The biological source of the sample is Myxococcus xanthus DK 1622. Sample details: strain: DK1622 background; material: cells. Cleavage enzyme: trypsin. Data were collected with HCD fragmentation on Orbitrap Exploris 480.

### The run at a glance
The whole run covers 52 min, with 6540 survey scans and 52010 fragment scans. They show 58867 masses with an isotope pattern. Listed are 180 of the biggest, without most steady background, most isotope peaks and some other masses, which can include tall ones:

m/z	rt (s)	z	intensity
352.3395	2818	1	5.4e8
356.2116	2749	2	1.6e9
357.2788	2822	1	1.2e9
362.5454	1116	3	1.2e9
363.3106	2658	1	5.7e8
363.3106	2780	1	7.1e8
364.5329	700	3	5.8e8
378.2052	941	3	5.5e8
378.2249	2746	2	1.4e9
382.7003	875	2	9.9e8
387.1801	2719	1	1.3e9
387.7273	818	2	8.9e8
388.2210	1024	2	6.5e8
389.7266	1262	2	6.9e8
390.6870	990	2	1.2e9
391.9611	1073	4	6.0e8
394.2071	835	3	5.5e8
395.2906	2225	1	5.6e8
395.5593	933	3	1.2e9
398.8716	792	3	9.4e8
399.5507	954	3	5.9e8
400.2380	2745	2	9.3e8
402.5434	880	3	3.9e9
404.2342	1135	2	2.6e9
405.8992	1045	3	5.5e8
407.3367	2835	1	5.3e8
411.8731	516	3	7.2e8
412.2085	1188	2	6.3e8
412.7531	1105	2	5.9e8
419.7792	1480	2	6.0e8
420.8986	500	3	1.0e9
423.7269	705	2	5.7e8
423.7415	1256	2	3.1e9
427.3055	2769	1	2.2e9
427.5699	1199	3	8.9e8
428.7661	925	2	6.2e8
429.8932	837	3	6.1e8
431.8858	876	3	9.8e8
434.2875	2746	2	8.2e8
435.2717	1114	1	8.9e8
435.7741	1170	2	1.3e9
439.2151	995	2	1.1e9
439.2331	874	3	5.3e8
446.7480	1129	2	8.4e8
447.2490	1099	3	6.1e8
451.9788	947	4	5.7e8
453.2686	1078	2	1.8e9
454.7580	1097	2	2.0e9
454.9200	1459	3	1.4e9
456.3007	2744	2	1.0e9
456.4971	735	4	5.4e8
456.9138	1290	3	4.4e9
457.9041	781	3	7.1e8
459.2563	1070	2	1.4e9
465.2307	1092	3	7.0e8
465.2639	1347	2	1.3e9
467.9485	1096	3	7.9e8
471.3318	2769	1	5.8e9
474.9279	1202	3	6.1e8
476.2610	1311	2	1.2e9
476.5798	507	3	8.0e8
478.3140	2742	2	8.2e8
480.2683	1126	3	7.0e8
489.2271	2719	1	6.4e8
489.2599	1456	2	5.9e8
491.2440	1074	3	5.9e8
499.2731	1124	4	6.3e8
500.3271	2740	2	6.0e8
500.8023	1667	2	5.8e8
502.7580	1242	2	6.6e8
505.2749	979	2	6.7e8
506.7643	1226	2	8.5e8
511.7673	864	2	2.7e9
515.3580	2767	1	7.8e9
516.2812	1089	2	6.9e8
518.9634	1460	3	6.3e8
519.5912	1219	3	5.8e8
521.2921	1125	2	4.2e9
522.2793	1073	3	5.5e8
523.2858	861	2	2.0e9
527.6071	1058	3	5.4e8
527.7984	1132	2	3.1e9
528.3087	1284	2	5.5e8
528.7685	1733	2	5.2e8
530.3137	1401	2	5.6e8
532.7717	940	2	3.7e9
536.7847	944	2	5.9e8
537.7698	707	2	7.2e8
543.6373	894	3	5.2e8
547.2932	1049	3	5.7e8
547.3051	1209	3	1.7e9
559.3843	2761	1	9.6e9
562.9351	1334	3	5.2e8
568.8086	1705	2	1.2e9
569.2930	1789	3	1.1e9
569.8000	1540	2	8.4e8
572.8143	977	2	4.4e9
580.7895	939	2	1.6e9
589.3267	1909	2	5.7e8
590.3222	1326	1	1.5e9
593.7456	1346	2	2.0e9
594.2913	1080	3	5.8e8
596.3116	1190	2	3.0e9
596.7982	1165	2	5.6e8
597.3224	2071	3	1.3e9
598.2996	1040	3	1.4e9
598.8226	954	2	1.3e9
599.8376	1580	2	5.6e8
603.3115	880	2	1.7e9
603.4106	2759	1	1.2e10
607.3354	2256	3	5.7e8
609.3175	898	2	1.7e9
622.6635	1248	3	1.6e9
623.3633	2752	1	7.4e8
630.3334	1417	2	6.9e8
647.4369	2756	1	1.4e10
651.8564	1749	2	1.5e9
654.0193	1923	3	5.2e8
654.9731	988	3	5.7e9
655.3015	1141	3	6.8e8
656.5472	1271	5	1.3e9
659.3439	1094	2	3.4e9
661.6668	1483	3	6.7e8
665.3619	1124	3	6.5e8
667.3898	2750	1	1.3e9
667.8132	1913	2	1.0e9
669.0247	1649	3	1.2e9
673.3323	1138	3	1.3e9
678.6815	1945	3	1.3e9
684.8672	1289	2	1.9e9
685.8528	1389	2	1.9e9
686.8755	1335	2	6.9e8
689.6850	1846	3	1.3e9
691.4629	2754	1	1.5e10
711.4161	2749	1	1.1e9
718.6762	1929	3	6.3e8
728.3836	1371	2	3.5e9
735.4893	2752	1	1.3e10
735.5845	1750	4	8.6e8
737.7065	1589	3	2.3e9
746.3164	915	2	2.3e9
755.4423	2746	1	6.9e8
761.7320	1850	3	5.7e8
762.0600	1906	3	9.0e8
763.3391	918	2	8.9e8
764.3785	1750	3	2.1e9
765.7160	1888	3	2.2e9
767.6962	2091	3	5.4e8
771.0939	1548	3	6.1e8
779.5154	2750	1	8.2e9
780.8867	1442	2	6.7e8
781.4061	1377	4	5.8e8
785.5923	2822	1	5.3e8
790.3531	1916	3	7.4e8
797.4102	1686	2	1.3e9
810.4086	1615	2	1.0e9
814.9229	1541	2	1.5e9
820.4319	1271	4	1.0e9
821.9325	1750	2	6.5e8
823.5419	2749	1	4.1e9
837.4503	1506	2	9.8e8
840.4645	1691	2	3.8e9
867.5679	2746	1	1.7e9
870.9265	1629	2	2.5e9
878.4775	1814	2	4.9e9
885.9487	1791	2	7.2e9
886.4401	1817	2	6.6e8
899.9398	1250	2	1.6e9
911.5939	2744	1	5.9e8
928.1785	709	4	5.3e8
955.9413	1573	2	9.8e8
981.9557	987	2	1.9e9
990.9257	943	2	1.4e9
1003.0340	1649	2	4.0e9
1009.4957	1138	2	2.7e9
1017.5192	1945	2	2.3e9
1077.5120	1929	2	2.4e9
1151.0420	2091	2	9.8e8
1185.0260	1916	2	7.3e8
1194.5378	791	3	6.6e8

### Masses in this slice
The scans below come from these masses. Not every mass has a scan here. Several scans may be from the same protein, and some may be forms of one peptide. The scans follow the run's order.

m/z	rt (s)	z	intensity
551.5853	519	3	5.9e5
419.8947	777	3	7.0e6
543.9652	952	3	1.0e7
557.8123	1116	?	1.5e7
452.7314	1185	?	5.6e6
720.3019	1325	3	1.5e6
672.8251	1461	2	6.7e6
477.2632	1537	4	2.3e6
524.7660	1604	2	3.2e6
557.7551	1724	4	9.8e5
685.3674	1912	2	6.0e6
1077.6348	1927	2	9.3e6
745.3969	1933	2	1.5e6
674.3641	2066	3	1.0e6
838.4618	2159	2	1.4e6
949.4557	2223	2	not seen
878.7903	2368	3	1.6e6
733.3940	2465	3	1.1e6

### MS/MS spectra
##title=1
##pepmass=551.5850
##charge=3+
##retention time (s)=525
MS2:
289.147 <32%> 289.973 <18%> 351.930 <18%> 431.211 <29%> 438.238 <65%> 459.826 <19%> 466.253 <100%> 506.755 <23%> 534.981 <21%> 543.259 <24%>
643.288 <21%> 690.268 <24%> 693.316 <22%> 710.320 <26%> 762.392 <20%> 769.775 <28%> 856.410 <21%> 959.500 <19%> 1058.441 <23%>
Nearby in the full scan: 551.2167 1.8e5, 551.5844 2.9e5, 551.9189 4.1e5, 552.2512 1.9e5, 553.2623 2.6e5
ID: GAALHQDYSDEPGHR, 90%
From: Lipoprotein (MXAN_0659, Q1DEJ6)
Peak assignments: 289.147 (y5-18^2+), 466.253 (y4), 710.320 (y6), 856.410 (b8), 1058.441 (b10)

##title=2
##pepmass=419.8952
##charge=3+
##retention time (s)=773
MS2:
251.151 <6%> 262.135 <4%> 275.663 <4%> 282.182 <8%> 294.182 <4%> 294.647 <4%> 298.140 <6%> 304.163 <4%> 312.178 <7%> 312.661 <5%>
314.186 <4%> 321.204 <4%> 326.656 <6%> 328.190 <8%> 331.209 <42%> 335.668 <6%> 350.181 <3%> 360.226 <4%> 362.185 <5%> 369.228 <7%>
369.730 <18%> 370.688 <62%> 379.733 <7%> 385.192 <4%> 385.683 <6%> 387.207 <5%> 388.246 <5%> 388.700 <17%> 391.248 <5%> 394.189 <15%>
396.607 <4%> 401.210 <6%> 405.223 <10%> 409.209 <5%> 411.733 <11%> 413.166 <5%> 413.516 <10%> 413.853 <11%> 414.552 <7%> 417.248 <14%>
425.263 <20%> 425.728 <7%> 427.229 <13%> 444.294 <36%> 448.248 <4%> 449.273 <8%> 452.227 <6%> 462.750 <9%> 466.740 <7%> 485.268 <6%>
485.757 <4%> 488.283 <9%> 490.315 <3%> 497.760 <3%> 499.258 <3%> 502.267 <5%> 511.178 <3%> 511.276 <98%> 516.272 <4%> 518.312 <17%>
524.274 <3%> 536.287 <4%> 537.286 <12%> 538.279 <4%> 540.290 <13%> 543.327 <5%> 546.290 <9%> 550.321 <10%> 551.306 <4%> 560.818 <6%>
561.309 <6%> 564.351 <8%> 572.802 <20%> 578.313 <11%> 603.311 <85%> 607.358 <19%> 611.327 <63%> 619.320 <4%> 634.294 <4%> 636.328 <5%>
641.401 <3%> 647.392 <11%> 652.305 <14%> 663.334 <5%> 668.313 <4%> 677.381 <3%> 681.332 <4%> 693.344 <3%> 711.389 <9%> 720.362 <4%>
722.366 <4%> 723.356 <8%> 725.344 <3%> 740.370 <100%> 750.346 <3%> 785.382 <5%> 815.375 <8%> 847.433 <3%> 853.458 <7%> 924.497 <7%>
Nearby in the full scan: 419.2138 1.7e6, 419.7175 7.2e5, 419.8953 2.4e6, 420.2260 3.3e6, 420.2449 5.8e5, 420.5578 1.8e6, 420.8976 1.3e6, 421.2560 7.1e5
ID: HVPAIHGELER, 99%
From: Tryptophan 2,3-dioxygenase (kynA, Q1CVR6)
Peak assignments: 251.151 (int IH), 282.182 (int PAI), 304.163 (y2), 328.190 (b6^2+), 370.688 (y6^2+), 405.223 (b4), 417.248 (y3), 427.229 (y7^2+), 462.750 (y8^2+), 490.315 (a5), 502.267 (y9-18^2+), 511.276 (y9^2+), 518.312 (b5), 546.290 (y4), 560.818 (y10^2+), 603.311 (y5), 722.366 (y6-18), 723.356 (y6-17), 740.370 (y6), 853.458 (y7), 924.497 (y8)
Likely also present: HKADEAYLVGR, 3+, precursor 420.22. Ions: 331.209 (y3), 444.294 (y4), 452.227 (b4), 607.358 (y5), 652.305 (b6), 815.375 (b7)

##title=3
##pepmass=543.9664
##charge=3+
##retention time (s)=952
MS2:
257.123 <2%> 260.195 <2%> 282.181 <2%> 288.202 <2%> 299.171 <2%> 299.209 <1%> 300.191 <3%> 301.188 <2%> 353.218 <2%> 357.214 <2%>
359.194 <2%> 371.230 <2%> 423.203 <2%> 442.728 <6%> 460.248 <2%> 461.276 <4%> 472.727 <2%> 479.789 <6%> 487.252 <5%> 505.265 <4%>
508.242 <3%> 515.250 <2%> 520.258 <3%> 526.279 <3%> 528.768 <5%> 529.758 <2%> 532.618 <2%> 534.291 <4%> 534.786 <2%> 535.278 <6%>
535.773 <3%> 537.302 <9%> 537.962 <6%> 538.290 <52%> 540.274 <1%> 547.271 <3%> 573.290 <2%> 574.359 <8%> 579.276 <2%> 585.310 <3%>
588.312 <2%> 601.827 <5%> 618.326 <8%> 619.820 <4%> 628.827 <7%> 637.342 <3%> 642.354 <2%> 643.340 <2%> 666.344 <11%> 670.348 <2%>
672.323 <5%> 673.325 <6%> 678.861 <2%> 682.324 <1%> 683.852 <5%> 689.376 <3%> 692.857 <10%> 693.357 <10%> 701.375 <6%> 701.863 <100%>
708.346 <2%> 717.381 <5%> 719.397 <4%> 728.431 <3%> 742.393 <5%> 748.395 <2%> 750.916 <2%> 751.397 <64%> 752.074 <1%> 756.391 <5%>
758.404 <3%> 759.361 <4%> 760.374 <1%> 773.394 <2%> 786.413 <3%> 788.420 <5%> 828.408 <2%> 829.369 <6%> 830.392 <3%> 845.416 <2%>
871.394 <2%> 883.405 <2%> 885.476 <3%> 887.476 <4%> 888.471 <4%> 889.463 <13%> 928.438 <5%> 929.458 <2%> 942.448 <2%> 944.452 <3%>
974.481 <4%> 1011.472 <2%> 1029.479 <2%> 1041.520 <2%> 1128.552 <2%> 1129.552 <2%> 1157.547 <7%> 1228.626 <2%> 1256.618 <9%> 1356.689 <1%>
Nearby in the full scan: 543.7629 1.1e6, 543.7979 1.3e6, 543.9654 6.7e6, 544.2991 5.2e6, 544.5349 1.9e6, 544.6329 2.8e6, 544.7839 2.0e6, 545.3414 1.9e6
ID: KVAEENRLDISQVK as its M+1 isotope, 25%
From: Dihydrolipoyllysine-residue succinyltransferase component of 2-oxoglutarate dehydrogenase complex (sucB, Q1CZK2), if the peptide is right
Peak assignments: 282.181 (b3-17), 299.209 (b3), 357.214 (y3-17), 461.276 (y4), 479.789 (y8^2+), 537.962 (parent-17^3+), 540.274 (b5-17), 574.359 (y5), 619.820 (b11-17^2+), 683.852 (b12-17^2+), 689.376 (y6), 692.857 (y12-17^2+), 693.357 (y12-17^2+ 13C), 701.375 (y12^2+), 742.393 (y13-17^2+), 750.916 (y13^2+)

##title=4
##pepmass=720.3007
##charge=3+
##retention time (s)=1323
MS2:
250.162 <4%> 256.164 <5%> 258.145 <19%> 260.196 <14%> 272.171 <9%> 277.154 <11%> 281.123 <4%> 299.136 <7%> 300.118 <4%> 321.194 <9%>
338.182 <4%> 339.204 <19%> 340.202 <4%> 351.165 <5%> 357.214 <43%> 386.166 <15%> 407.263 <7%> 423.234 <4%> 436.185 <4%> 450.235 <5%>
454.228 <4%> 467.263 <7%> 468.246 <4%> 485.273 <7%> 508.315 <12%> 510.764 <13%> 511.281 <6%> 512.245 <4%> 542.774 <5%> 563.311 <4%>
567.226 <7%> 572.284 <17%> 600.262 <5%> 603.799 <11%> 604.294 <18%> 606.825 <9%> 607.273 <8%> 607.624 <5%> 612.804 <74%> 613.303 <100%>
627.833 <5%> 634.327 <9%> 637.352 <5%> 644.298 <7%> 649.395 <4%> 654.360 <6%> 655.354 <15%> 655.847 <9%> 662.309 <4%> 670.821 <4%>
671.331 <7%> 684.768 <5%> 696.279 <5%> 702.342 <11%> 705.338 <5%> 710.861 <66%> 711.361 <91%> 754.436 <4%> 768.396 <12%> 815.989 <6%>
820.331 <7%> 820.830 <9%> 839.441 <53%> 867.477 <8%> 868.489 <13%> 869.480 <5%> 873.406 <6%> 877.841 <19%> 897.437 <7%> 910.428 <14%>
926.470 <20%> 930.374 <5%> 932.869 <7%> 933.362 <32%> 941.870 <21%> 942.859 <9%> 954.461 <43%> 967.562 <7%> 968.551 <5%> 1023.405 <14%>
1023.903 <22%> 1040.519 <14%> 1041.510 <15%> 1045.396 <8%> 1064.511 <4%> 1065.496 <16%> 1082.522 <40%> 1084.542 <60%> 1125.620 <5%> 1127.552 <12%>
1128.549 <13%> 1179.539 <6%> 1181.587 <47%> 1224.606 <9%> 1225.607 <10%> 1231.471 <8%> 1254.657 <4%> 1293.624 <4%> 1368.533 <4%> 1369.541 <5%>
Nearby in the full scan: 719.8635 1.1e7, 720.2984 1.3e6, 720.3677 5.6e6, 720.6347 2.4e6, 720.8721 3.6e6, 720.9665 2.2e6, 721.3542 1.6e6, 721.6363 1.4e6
ID: IYQDAEAHWDAYEMC[Carbamidomethyl]EK, 90%
From: Tryptophan 2,3-dioxygenase (kynA, Q1CVR6)
Peak assignments: 258.145 (y2-18), 277.154 (b2), 436.185 (y3), 567.226 (y4), 684.768 (y10^2+), 820.331 (y13^2+), 820.830 (y13^2+ 13C), 877.841 (y14^2+), 930.374 (y7), 932.869 (y15-18^2+), 933.362 (b15-18^2+), 941.870 (y15^2+), 1023.405 (y16^2+), 1023.903 (y16^2+ 13C), 1045.396 (y8), 1231.471 (y9), 1368.533 (y10), 1369.541 (y10 13C)
Likely also present: EKVQGEMETFLK, 2+, precursor 719.86. Ions: 260.196 (y2), 357.214 (b3), 407.263 (y3), 485.273 (b4), 508.315 (y4), 637.352 (y5), 671.331 (b6), 768.396 (y6), 897.437 (y7), 954.461 (y8), 1082.522 (y9), 1179.539 (b10), 1181.587 (y10)

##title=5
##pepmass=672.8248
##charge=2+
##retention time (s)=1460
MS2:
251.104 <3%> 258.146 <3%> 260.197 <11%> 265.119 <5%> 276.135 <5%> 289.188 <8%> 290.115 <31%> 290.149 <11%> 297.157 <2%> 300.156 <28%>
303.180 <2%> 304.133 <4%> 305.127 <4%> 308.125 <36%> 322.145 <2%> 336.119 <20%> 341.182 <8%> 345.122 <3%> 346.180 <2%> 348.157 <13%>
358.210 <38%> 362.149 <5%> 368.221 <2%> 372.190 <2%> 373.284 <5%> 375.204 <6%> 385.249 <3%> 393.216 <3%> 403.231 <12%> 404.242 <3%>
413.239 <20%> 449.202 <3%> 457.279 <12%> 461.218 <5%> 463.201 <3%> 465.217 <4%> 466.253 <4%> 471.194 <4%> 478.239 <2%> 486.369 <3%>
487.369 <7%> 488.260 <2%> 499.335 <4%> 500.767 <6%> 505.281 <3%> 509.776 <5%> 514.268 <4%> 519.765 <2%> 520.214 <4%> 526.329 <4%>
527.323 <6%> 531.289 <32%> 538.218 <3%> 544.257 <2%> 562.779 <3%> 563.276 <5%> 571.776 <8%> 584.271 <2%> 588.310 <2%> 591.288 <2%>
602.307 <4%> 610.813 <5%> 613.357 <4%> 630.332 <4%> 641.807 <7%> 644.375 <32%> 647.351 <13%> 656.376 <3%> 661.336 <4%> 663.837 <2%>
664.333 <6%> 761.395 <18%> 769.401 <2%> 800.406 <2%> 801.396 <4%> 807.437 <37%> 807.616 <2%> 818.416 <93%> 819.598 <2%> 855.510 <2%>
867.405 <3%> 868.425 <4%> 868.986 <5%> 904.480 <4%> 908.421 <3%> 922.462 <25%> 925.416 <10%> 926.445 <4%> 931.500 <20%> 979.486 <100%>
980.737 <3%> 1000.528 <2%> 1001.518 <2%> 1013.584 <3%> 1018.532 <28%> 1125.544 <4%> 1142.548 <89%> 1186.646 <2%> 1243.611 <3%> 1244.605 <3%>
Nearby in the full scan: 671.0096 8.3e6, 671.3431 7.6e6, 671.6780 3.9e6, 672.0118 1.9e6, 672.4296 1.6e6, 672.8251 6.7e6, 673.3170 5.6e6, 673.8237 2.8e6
ID: TTYGDYLQLDR, 99%
From: Tryptophan 2,3-dioxygenase (kynA, Q1CVR6)
Peak assignments: 290.149 (y2), 336.119 (int YGD), 348.157 (b3-18), 403.231 (y3), 449.202 (int GDYL), 514.268 (y4-17), 520.214 (b5-18), 531.289 (y4), 538.218 (b5), 562.779 (y9-18^2+), 571.776 (y9^2+), 644.375 (y5), 807.437 (y6), 922.462 (y7), 979.486 (y8), 1142.548 (y9), 1243.611 (y10), 1244.605 (y10 13C)

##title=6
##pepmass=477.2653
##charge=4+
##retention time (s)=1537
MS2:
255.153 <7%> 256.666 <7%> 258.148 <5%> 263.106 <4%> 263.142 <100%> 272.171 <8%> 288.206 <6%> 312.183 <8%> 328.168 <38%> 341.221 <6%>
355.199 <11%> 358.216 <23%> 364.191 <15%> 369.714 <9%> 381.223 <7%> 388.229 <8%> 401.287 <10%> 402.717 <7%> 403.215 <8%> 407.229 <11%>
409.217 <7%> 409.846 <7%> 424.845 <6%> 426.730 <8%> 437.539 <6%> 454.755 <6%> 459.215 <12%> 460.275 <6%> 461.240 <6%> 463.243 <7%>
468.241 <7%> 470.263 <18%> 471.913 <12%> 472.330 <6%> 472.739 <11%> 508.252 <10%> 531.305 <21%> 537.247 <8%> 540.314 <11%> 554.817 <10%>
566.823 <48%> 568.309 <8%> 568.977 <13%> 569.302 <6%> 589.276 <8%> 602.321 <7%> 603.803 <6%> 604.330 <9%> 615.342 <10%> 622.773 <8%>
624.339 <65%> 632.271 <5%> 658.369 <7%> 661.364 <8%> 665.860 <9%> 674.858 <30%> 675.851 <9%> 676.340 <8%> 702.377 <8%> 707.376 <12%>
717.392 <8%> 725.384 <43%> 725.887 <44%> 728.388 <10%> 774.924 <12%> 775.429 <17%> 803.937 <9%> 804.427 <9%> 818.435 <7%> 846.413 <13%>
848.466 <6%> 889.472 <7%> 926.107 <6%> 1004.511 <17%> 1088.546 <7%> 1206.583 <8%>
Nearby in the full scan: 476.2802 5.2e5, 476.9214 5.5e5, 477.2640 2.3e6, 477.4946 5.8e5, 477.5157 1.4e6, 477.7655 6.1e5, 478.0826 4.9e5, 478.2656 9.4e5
ID: MLLVTTDAGRPWAIHPK, 99%
From: Dioxygenase (MXAN_4050, Q1D545)
Peak assignments: 358.216 (b3), 364.191 (y3-17), 381.223 (y3), 531.305 (y9^2+), 540.314 (b5-18), 566.823 (y10^2+), 569.302 (b11-18^2+), 624.339 (y11^2+), 665.860 (y12-18^2+), 674.858 (y12^2+), 702.377 (int PWAIHP), 725.384 (y13^2+), 725.887 (y13^2+ 13C), 774.924 (y14^2+), 775.429 (y14^2+ 13C), 848.466 (y7)

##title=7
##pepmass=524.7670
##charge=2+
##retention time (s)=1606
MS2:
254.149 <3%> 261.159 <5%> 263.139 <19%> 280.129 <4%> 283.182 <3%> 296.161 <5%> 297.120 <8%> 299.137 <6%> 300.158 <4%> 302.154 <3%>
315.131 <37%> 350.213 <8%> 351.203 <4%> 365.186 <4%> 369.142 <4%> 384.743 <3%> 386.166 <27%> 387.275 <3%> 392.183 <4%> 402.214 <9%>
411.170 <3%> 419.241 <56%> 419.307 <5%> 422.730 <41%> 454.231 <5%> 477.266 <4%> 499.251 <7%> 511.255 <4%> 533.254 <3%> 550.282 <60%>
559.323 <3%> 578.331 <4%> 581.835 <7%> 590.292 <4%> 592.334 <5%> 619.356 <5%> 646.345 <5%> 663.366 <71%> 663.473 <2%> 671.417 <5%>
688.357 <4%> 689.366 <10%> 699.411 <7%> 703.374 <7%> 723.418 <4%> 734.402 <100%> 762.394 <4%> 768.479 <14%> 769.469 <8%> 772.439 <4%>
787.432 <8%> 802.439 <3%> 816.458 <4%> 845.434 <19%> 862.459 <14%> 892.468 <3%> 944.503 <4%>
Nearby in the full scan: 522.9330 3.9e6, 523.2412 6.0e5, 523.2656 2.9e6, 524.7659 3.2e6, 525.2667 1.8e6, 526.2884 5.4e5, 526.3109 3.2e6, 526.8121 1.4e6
ID: DAQALMPFR, 99%
From: Tryptophan 2,3-dioxygenase (kynA, Q1CVR6)
Peak assignments: 297.120 (b3-18), 315.131 (b3), 369.142 (b4-17), 386.166 (b4), 402.214 (y3-17), 419.241 (y3), 499.251 (b5), 533.254 (y4-17), 550.282 (y4), 646.345 (y5-17), 663.366 (y5), 734.402 (y6), 845.434 (y7-17), 862.459 (y7)

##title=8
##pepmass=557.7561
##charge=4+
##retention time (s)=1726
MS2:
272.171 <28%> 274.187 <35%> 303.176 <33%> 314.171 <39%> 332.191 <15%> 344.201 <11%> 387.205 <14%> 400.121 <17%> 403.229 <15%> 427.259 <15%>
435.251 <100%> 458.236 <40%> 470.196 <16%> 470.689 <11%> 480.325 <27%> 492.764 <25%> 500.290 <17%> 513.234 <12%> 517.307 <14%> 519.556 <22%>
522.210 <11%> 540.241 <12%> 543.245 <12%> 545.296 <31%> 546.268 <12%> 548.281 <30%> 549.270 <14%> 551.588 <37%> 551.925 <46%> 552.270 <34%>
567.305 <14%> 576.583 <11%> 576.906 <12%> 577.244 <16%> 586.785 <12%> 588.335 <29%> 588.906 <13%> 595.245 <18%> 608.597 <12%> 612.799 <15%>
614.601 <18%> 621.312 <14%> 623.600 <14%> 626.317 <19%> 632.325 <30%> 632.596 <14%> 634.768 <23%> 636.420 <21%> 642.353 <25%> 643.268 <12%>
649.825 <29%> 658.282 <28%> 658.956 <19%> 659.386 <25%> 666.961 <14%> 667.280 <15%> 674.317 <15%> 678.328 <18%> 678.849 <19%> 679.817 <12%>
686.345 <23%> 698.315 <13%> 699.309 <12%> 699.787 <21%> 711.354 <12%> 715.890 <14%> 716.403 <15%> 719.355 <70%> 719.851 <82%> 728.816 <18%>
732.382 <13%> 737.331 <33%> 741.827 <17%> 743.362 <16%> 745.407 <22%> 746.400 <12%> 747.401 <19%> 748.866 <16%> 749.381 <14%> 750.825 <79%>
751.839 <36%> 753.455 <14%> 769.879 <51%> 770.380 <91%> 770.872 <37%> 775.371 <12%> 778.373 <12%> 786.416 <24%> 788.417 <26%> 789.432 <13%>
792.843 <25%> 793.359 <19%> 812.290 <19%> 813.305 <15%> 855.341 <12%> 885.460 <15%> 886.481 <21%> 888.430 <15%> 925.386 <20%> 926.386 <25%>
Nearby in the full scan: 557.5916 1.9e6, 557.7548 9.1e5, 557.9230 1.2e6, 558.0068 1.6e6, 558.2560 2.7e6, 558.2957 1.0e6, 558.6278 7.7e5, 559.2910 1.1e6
ID: none found

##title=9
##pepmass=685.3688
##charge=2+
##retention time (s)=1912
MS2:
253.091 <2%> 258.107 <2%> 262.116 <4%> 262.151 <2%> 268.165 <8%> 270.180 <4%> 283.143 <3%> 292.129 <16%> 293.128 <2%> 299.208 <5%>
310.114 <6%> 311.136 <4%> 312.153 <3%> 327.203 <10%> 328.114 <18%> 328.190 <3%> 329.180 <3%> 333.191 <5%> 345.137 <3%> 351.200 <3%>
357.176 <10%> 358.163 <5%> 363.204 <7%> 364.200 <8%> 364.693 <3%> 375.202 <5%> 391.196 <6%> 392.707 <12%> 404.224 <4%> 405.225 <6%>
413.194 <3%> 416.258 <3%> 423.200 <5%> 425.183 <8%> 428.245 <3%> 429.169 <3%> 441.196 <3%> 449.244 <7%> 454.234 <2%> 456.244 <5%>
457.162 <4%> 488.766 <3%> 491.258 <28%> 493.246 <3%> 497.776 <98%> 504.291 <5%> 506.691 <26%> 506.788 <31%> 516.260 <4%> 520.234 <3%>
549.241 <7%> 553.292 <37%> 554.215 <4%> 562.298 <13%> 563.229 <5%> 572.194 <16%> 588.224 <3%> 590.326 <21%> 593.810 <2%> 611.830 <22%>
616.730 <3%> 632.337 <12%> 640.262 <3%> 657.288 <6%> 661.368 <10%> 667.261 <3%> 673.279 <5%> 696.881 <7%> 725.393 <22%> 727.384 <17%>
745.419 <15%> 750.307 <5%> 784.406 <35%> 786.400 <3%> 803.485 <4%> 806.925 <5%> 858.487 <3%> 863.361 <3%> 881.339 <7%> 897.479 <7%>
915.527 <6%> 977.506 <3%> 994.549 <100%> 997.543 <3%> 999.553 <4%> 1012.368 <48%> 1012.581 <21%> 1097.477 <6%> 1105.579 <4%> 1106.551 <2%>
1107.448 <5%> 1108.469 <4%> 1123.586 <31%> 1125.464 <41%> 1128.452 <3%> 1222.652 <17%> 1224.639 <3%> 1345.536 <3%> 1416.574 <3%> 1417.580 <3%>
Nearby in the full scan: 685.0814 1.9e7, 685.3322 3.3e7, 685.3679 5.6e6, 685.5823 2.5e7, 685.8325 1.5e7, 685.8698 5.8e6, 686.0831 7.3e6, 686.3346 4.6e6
ID: DLEPGIITDLAGR, 99%
From: Tryptophan 2,3-dioxygenase (kynA, Q1CVR6)
Peak assignments: 358.163 (b3), 416.258 (y4), 506.788 (y10^2+), 632.337 (y6), 745.419 (y7), 858.487 (y8), 915.527 (y9), 994.549 (y10-18), 1012.581 (y10)
Likely also present: MMGHDLPDDLYGAVVEPLGHVSAASR, 4+, precursor 685.08. Ions: 262.151 (y2), 404.224 (y4), 491.258 (y5), 572.194 (b5), 590.326 (y6), 727.384 (y7), 784.406 (y8), 1123.586 (y11), 1125.464 (b10), 1222.652 (y12)

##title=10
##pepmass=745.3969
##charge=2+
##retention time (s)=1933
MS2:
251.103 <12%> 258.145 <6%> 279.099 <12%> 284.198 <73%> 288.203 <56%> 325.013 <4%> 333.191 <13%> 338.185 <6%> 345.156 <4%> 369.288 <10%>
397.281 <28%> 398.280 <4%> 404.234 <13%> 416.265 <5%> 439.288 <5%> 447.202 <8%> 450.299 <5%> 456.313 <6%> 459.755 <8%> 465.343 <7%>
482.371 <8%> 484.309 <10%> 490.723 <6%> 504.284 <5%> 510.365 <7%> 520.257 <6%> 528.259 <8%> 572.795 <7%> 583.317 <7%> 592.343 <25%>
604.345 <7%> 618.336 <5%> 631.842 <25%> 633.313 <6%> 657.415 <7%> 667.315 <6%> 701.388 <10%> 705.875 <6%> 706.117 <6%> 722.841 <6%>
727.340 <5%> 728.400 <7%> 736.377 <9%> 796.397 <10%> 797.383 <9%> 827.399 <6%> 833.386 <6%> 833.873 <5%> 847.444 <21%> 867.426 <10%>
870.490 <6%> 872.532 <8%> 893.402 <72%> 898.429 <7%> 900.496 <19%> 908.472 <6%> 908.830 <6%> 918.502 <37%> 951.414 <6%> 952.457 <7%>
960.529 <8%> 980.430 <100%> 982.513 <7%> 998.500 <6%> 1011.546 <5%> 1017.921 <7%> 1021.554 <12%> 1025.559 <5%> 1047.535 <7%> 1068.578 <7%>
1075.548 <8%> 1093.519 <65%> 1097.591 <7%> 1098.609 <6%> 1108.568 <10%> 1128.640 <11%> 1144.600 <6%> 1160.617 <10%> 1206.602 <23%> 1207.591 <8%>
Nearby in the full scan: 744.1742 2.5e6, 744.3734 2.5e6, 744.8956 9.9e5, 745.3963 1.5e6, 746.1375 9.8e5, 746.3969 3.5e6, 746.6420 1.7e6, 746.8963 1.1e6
ID: GLLLLSPEEYEAR, 90%
From: Lipoprotein (MXAN_0659, Q1DEJ6)
Peak assignments: 284.198 (b3), 369.288 (a4), 397.281 (b4), 447.202 (y7^2+), 482.371 (a5), 490.723 (y8^2+), 510.365 (b5), 520.257 (y4-18), 893.402 (y7), 980.430 (y8), 1093.519 (y9), 1097.591 (b10-18), 1206.602 (y10)

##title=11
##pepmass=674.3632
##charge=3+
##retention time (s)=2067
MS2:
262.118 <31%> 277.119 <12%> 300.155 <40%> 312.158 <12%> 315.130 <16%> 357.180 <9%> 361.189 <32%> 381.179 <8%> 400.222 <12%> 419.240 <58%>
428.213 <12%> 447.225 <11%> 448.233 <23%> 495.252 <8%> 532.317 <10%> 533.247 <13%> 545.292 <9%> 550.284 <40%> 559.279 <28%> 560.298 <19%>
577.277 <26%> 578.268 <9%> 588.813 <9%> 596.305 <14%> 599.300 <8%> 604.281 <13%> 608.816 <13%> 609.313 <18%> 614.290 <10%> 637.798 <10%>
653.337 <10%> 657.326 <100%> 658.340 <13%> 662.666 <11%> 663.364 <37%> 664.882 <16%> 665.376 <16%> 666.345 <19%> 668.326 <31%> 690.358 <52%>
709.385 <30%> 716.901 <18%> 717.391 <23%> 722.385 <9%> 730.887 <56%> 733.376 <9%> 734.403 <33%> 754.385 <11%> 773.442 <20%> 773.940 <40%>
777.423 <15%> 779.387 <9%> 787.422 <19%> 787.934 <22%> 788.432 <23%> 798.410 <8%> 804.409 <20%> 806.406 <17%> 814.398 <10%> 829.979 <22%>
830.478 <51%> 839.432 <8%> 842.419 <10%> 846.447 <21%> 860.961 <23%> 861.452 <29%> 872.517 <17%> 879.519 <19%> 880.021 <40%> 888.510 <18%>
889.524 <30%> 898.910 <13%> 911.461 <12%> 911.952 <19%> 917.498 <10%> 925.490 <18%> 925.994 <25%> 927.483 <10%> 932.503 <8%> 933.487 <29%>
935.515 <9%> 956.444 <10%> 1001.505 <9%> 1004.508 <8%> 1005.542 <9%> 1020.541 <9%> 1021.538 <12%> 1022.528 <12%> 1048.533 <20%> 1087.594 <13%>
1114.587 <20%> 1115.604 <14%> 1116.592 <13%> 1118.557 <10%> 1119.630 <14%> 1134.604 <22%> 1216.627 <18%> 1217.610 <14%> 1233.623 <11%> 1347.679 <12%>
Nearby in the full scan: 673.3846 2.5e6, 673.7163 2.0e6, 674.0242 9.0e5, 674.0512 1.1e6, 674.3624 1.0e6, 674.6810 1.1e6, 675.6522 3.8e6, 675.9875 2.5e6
ID: AVEFLLGNKDAQALMPFR as its M+1 isotope, 99%
From: Tryptophan 2,3-dioxygenase (kynA, Q1CVR6)
Peak assignments: 300.155 (b3), 315.130 (int DAQ), 419.240 (y3), 447.225 (b4), 532.317 (a5), 533.247 (y4-17), 550.284 (y4), 560.298 (b5), 588.813 (y10^2+), 663.364 (y5), 722.385 (y13-17^2+), 730.887 (y13^2+), 734.403 (y6), 787.422 (y14^2+), 860.961 (y15^2+), 925.490 (y16^2+), 925.994 (y16^2+ 13C), 933.487 (y8), 1048.533 (y9), 1087.594 (b10), 1347.679 (y12)

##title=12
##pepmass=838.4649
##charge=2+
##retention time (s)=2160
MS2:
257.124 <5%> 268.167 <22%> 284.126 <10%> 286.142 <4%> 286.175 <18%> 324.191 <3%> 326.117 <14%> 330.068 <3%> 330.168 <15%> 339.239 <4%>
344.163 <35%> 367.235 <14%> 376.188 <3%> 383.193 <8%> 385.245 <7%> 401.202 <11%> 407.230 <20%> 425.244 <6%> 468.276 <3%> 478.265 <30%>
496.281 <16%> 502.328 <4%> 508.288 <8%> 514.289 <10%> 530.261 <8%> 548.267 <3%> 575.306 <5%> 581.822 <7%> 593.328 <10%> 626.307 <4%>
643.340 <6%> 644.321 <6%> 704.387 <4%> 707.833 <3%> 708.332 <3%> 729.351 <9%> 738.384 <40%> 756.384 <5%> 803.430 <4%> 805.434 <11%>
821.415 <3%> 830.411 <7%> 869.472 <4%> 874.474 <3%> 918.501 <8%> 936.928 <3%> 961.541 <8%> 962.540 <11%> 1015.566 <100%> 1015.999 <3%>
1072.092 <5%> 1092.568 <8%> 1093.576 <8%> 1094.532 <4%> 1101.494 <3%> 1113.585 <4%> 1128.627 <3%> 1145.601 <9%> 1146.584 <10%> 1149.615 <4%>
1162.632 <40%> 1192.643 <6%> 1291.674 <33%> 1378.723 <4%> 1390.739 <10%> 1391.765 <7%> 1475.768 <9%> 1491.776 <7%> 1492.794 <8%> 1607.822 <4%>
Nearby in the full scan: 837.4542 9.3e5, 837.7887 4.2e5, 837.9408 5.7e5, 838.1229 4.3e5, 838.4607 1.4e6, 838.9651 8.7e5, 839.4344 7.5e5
ID: AITVEFPITSDELLK, 99%
From: Heat-inducible transcription repressor HrcA (hrcA, Q1CXN0)
Peak assignments: 268.167 (b3-18), 286.175 (b3), 330.168 (int TVE), 367.235 (b4-18), 376.188 (int VEF), 385.245 (b4), 496.281 (b5-18), 502.328 (y4), 508.288 (y9^2+), 514.289 (b5), 581.822 (y10^2+), 643.340 (b6-18), 704.387 (y6), 805.434 (y7), 918.501 (y8), 1015.566 (y9), 1145.601 (y10-17), 1162.632 (y10), 1291.674 (y11), 1390.739 (y12), 1491.776 (y13)

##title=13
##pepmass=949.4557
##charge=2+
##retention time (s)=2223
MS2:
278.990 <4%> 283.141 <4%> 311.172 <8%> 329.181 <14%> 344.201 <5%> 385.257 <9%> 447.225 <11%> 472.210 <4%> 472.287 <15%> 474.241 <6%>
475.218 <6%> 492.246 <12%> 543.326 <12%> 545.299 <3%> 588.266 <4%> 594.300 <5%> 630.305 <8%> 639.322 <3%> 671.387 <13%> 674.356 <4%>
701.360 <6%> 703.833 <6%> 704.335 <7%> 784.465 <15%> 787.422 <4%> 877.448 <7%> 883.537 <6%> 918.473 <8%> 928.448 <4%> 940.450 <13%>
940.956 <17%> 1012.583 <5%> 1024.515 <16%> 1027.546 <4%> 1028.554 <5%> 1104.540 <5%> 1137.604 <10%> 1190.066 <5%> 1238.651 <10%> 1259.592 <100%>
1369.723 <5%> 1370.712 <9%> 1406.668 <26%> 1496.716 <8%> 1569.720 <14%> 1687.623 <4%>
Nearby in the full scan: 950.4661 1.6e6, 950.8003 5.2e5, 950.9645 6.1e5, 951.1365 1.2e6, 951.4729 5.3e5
ID: QSLYFPEDMLEEIQR, 99%
From: TIGR04563 family protein (MXAN_4362, Q1D488)
Peak assignments: 311.172 (b3-18), 329.181 (b3), 474.241 (b4-18), 475.218 (b4-17), 492.246 (b4), 545.299 (y4), 630.305 (y10^2+), 639.322 (b5), 674.356 (y5), 703.833 (y11^2+), 704.335 (y11^2+ 13C), 787.422 (y6), 918.473 (y7), 940.450 (parent-18^2+), 940.956 (parent-17^2+), 1259.592 (y10), 1406.668 (y11), 1569.720 (y12)

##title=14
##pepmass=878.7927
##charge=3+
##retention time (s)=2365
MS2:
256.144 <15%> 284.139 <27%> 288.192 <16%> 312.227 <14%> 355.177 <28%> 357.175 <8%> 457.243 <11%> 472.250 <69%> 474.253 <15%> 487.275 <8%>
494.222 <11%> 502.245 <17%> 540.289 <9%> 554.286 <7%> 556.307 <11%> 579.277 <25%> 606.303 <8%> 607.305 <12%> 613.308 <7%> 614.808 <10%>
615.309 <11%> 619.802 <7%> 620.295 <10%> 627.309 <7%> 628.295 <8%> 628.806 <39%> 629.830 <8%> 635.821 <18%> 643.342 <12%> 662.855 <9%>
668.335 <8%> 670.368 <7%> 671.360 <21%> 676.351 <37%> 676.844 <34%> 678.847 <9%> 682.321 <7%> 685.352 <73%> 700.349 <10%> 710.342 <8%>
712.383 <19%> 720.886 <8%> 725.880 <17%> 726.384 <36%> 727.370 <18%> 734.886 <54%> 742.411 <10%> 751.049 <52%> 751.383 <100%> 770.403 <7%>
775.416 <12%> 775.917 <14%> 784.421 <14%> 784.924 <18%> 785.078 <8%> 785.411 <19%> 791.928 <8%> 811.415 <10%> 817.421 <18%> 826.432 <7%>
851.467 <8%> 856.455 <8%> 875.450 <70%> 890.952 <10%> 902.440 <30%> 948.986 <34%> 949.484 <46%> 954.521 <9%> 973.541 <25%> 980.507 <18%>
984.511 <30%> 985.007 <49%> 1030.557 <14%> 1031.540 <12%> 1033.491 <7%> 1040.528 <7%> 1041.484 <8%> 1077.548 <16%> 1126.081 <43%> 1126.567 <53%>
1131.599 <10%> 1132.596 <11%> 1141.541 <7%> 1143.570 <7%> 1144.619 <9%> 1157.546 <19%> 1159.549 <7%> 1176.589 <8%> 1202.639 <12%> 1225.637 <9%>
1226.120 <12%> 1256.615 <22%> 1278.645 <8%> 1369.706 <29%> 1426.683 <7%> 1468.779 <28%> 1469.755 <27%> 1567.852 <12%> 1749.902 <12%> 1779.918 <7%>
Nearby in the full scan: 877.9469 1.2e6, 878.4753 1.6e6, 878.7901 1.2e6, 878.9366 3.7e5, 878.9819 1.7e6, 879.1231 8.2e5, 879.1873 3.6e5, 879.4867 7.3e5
ID: ALPTPWAFPLLQSTAHPAFDPAER as its M+1 isotope, 90%
From: Dioxygenase (MXAN_4050, Q1D545)
Peak assignments: 472.250 (y4), 606.303 (y11^2+), 875.450 (y16^2+), 902.440 (y8), 948.986 (y17^2+), 949.484 (y17^2+ 13C), 984.511 (y18^2+), 985.007 (y18^2+ 13C), 1077.548 (y19^2+), 1126.081 (y20^2+), 1176.589 (y21^2+), 1426.683 (y13), 1749.902 (y16)

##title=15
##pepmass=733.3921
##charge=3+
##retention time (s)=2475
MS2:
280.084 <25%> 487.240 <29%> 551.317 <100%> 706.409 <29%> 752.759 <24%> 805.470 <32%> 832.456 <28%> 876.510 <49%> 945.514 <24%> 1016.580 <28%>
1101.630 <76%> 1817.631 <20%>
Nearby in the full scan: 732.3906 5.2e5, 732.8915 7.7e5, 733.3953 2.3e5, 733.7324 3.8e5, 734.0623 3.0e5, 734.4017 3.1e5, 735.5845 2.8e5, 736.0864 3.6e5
ID: AVEWLTASPAAPQAVFWVVR, 60%
From: Dioxygenase (MXAN_4050, Q1D545), if the peptide is right
Peak assignments: 551.317 (y9^2+), 706.409 (y5), 805.470 (y6), 876.510 (y7), 1101.630 (y9)

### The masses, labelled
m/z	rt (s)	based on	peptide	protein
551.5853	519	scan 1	GAALHQDYSDEPGHR	Lipoprotein (Q1DEJ6)
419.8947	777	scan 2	HVPAIHGELER	kynA
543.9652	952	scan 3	KVAEENRLDISQVK as its M+1 isotope (only a guess)	sucB, if the peptide is right
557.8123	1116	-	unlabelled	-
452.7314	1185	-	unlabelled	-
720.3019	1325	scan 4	IYQDAEAHWDAYEMC[Carbamidomethyl]EK	kynA
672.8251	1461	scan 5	TTYGDYLQLDR	kynA
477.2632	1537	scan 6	MLLVTTDAGRPWAIHPK	Dioxygenase (Q1D545)
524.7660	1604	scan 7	DAQALMPFR	kynA
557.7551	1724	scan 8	unlabelled	-
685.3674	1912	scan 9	DLEPGIITDLAGR	kynA
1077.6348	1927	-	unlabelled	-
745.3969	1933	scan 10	GLLLLSPEEYEAR	Lipoprotein (Q1DEJ6)
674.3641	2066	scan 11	AVEFLLGNKDAQALMPFR as its M+1 isotope	kynA
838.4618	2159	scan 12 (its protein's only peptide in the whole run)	AITVEFPITSDELLK	hrcA (rests on one peptide)
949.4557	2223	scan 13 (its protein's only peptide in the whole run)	QSLYFPEDMLEEIQR	TIGR04563 family protein (Q1D488) (rests on one peptide)
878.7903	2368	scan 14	ALPTPWAFPLLQSTAHPAFDPAER as its M+1 isotope	Dioxygenase (Q1D545)
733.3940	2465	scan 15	AVEWLTASPAAPQAVFWVVR (uncertain)	Dioxygenase (Q1D545), if the peptide is right

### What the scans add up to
- Scans 1 and 10: 2 peptides of Lipoprotein (MXAN_0659, Q1DEJ6). These scans cover residues 358-385 of its 600 residues.
- Scans 2, 4, 5, 7, 9 and 11: 6 peptides of Tryptophan 2,3-dioxygenase (kynA, Q1CVR6). These scans cover residues 9-32, 133-161 and 209-225 of its 291 residues.
- Scans 6 and 14: 2 peptides of Dioxygenase (MXAN_4050, Q1D545). These scans cover residues 196-212 and 229-252 of its 738 residues. Scan 15 may belong here too.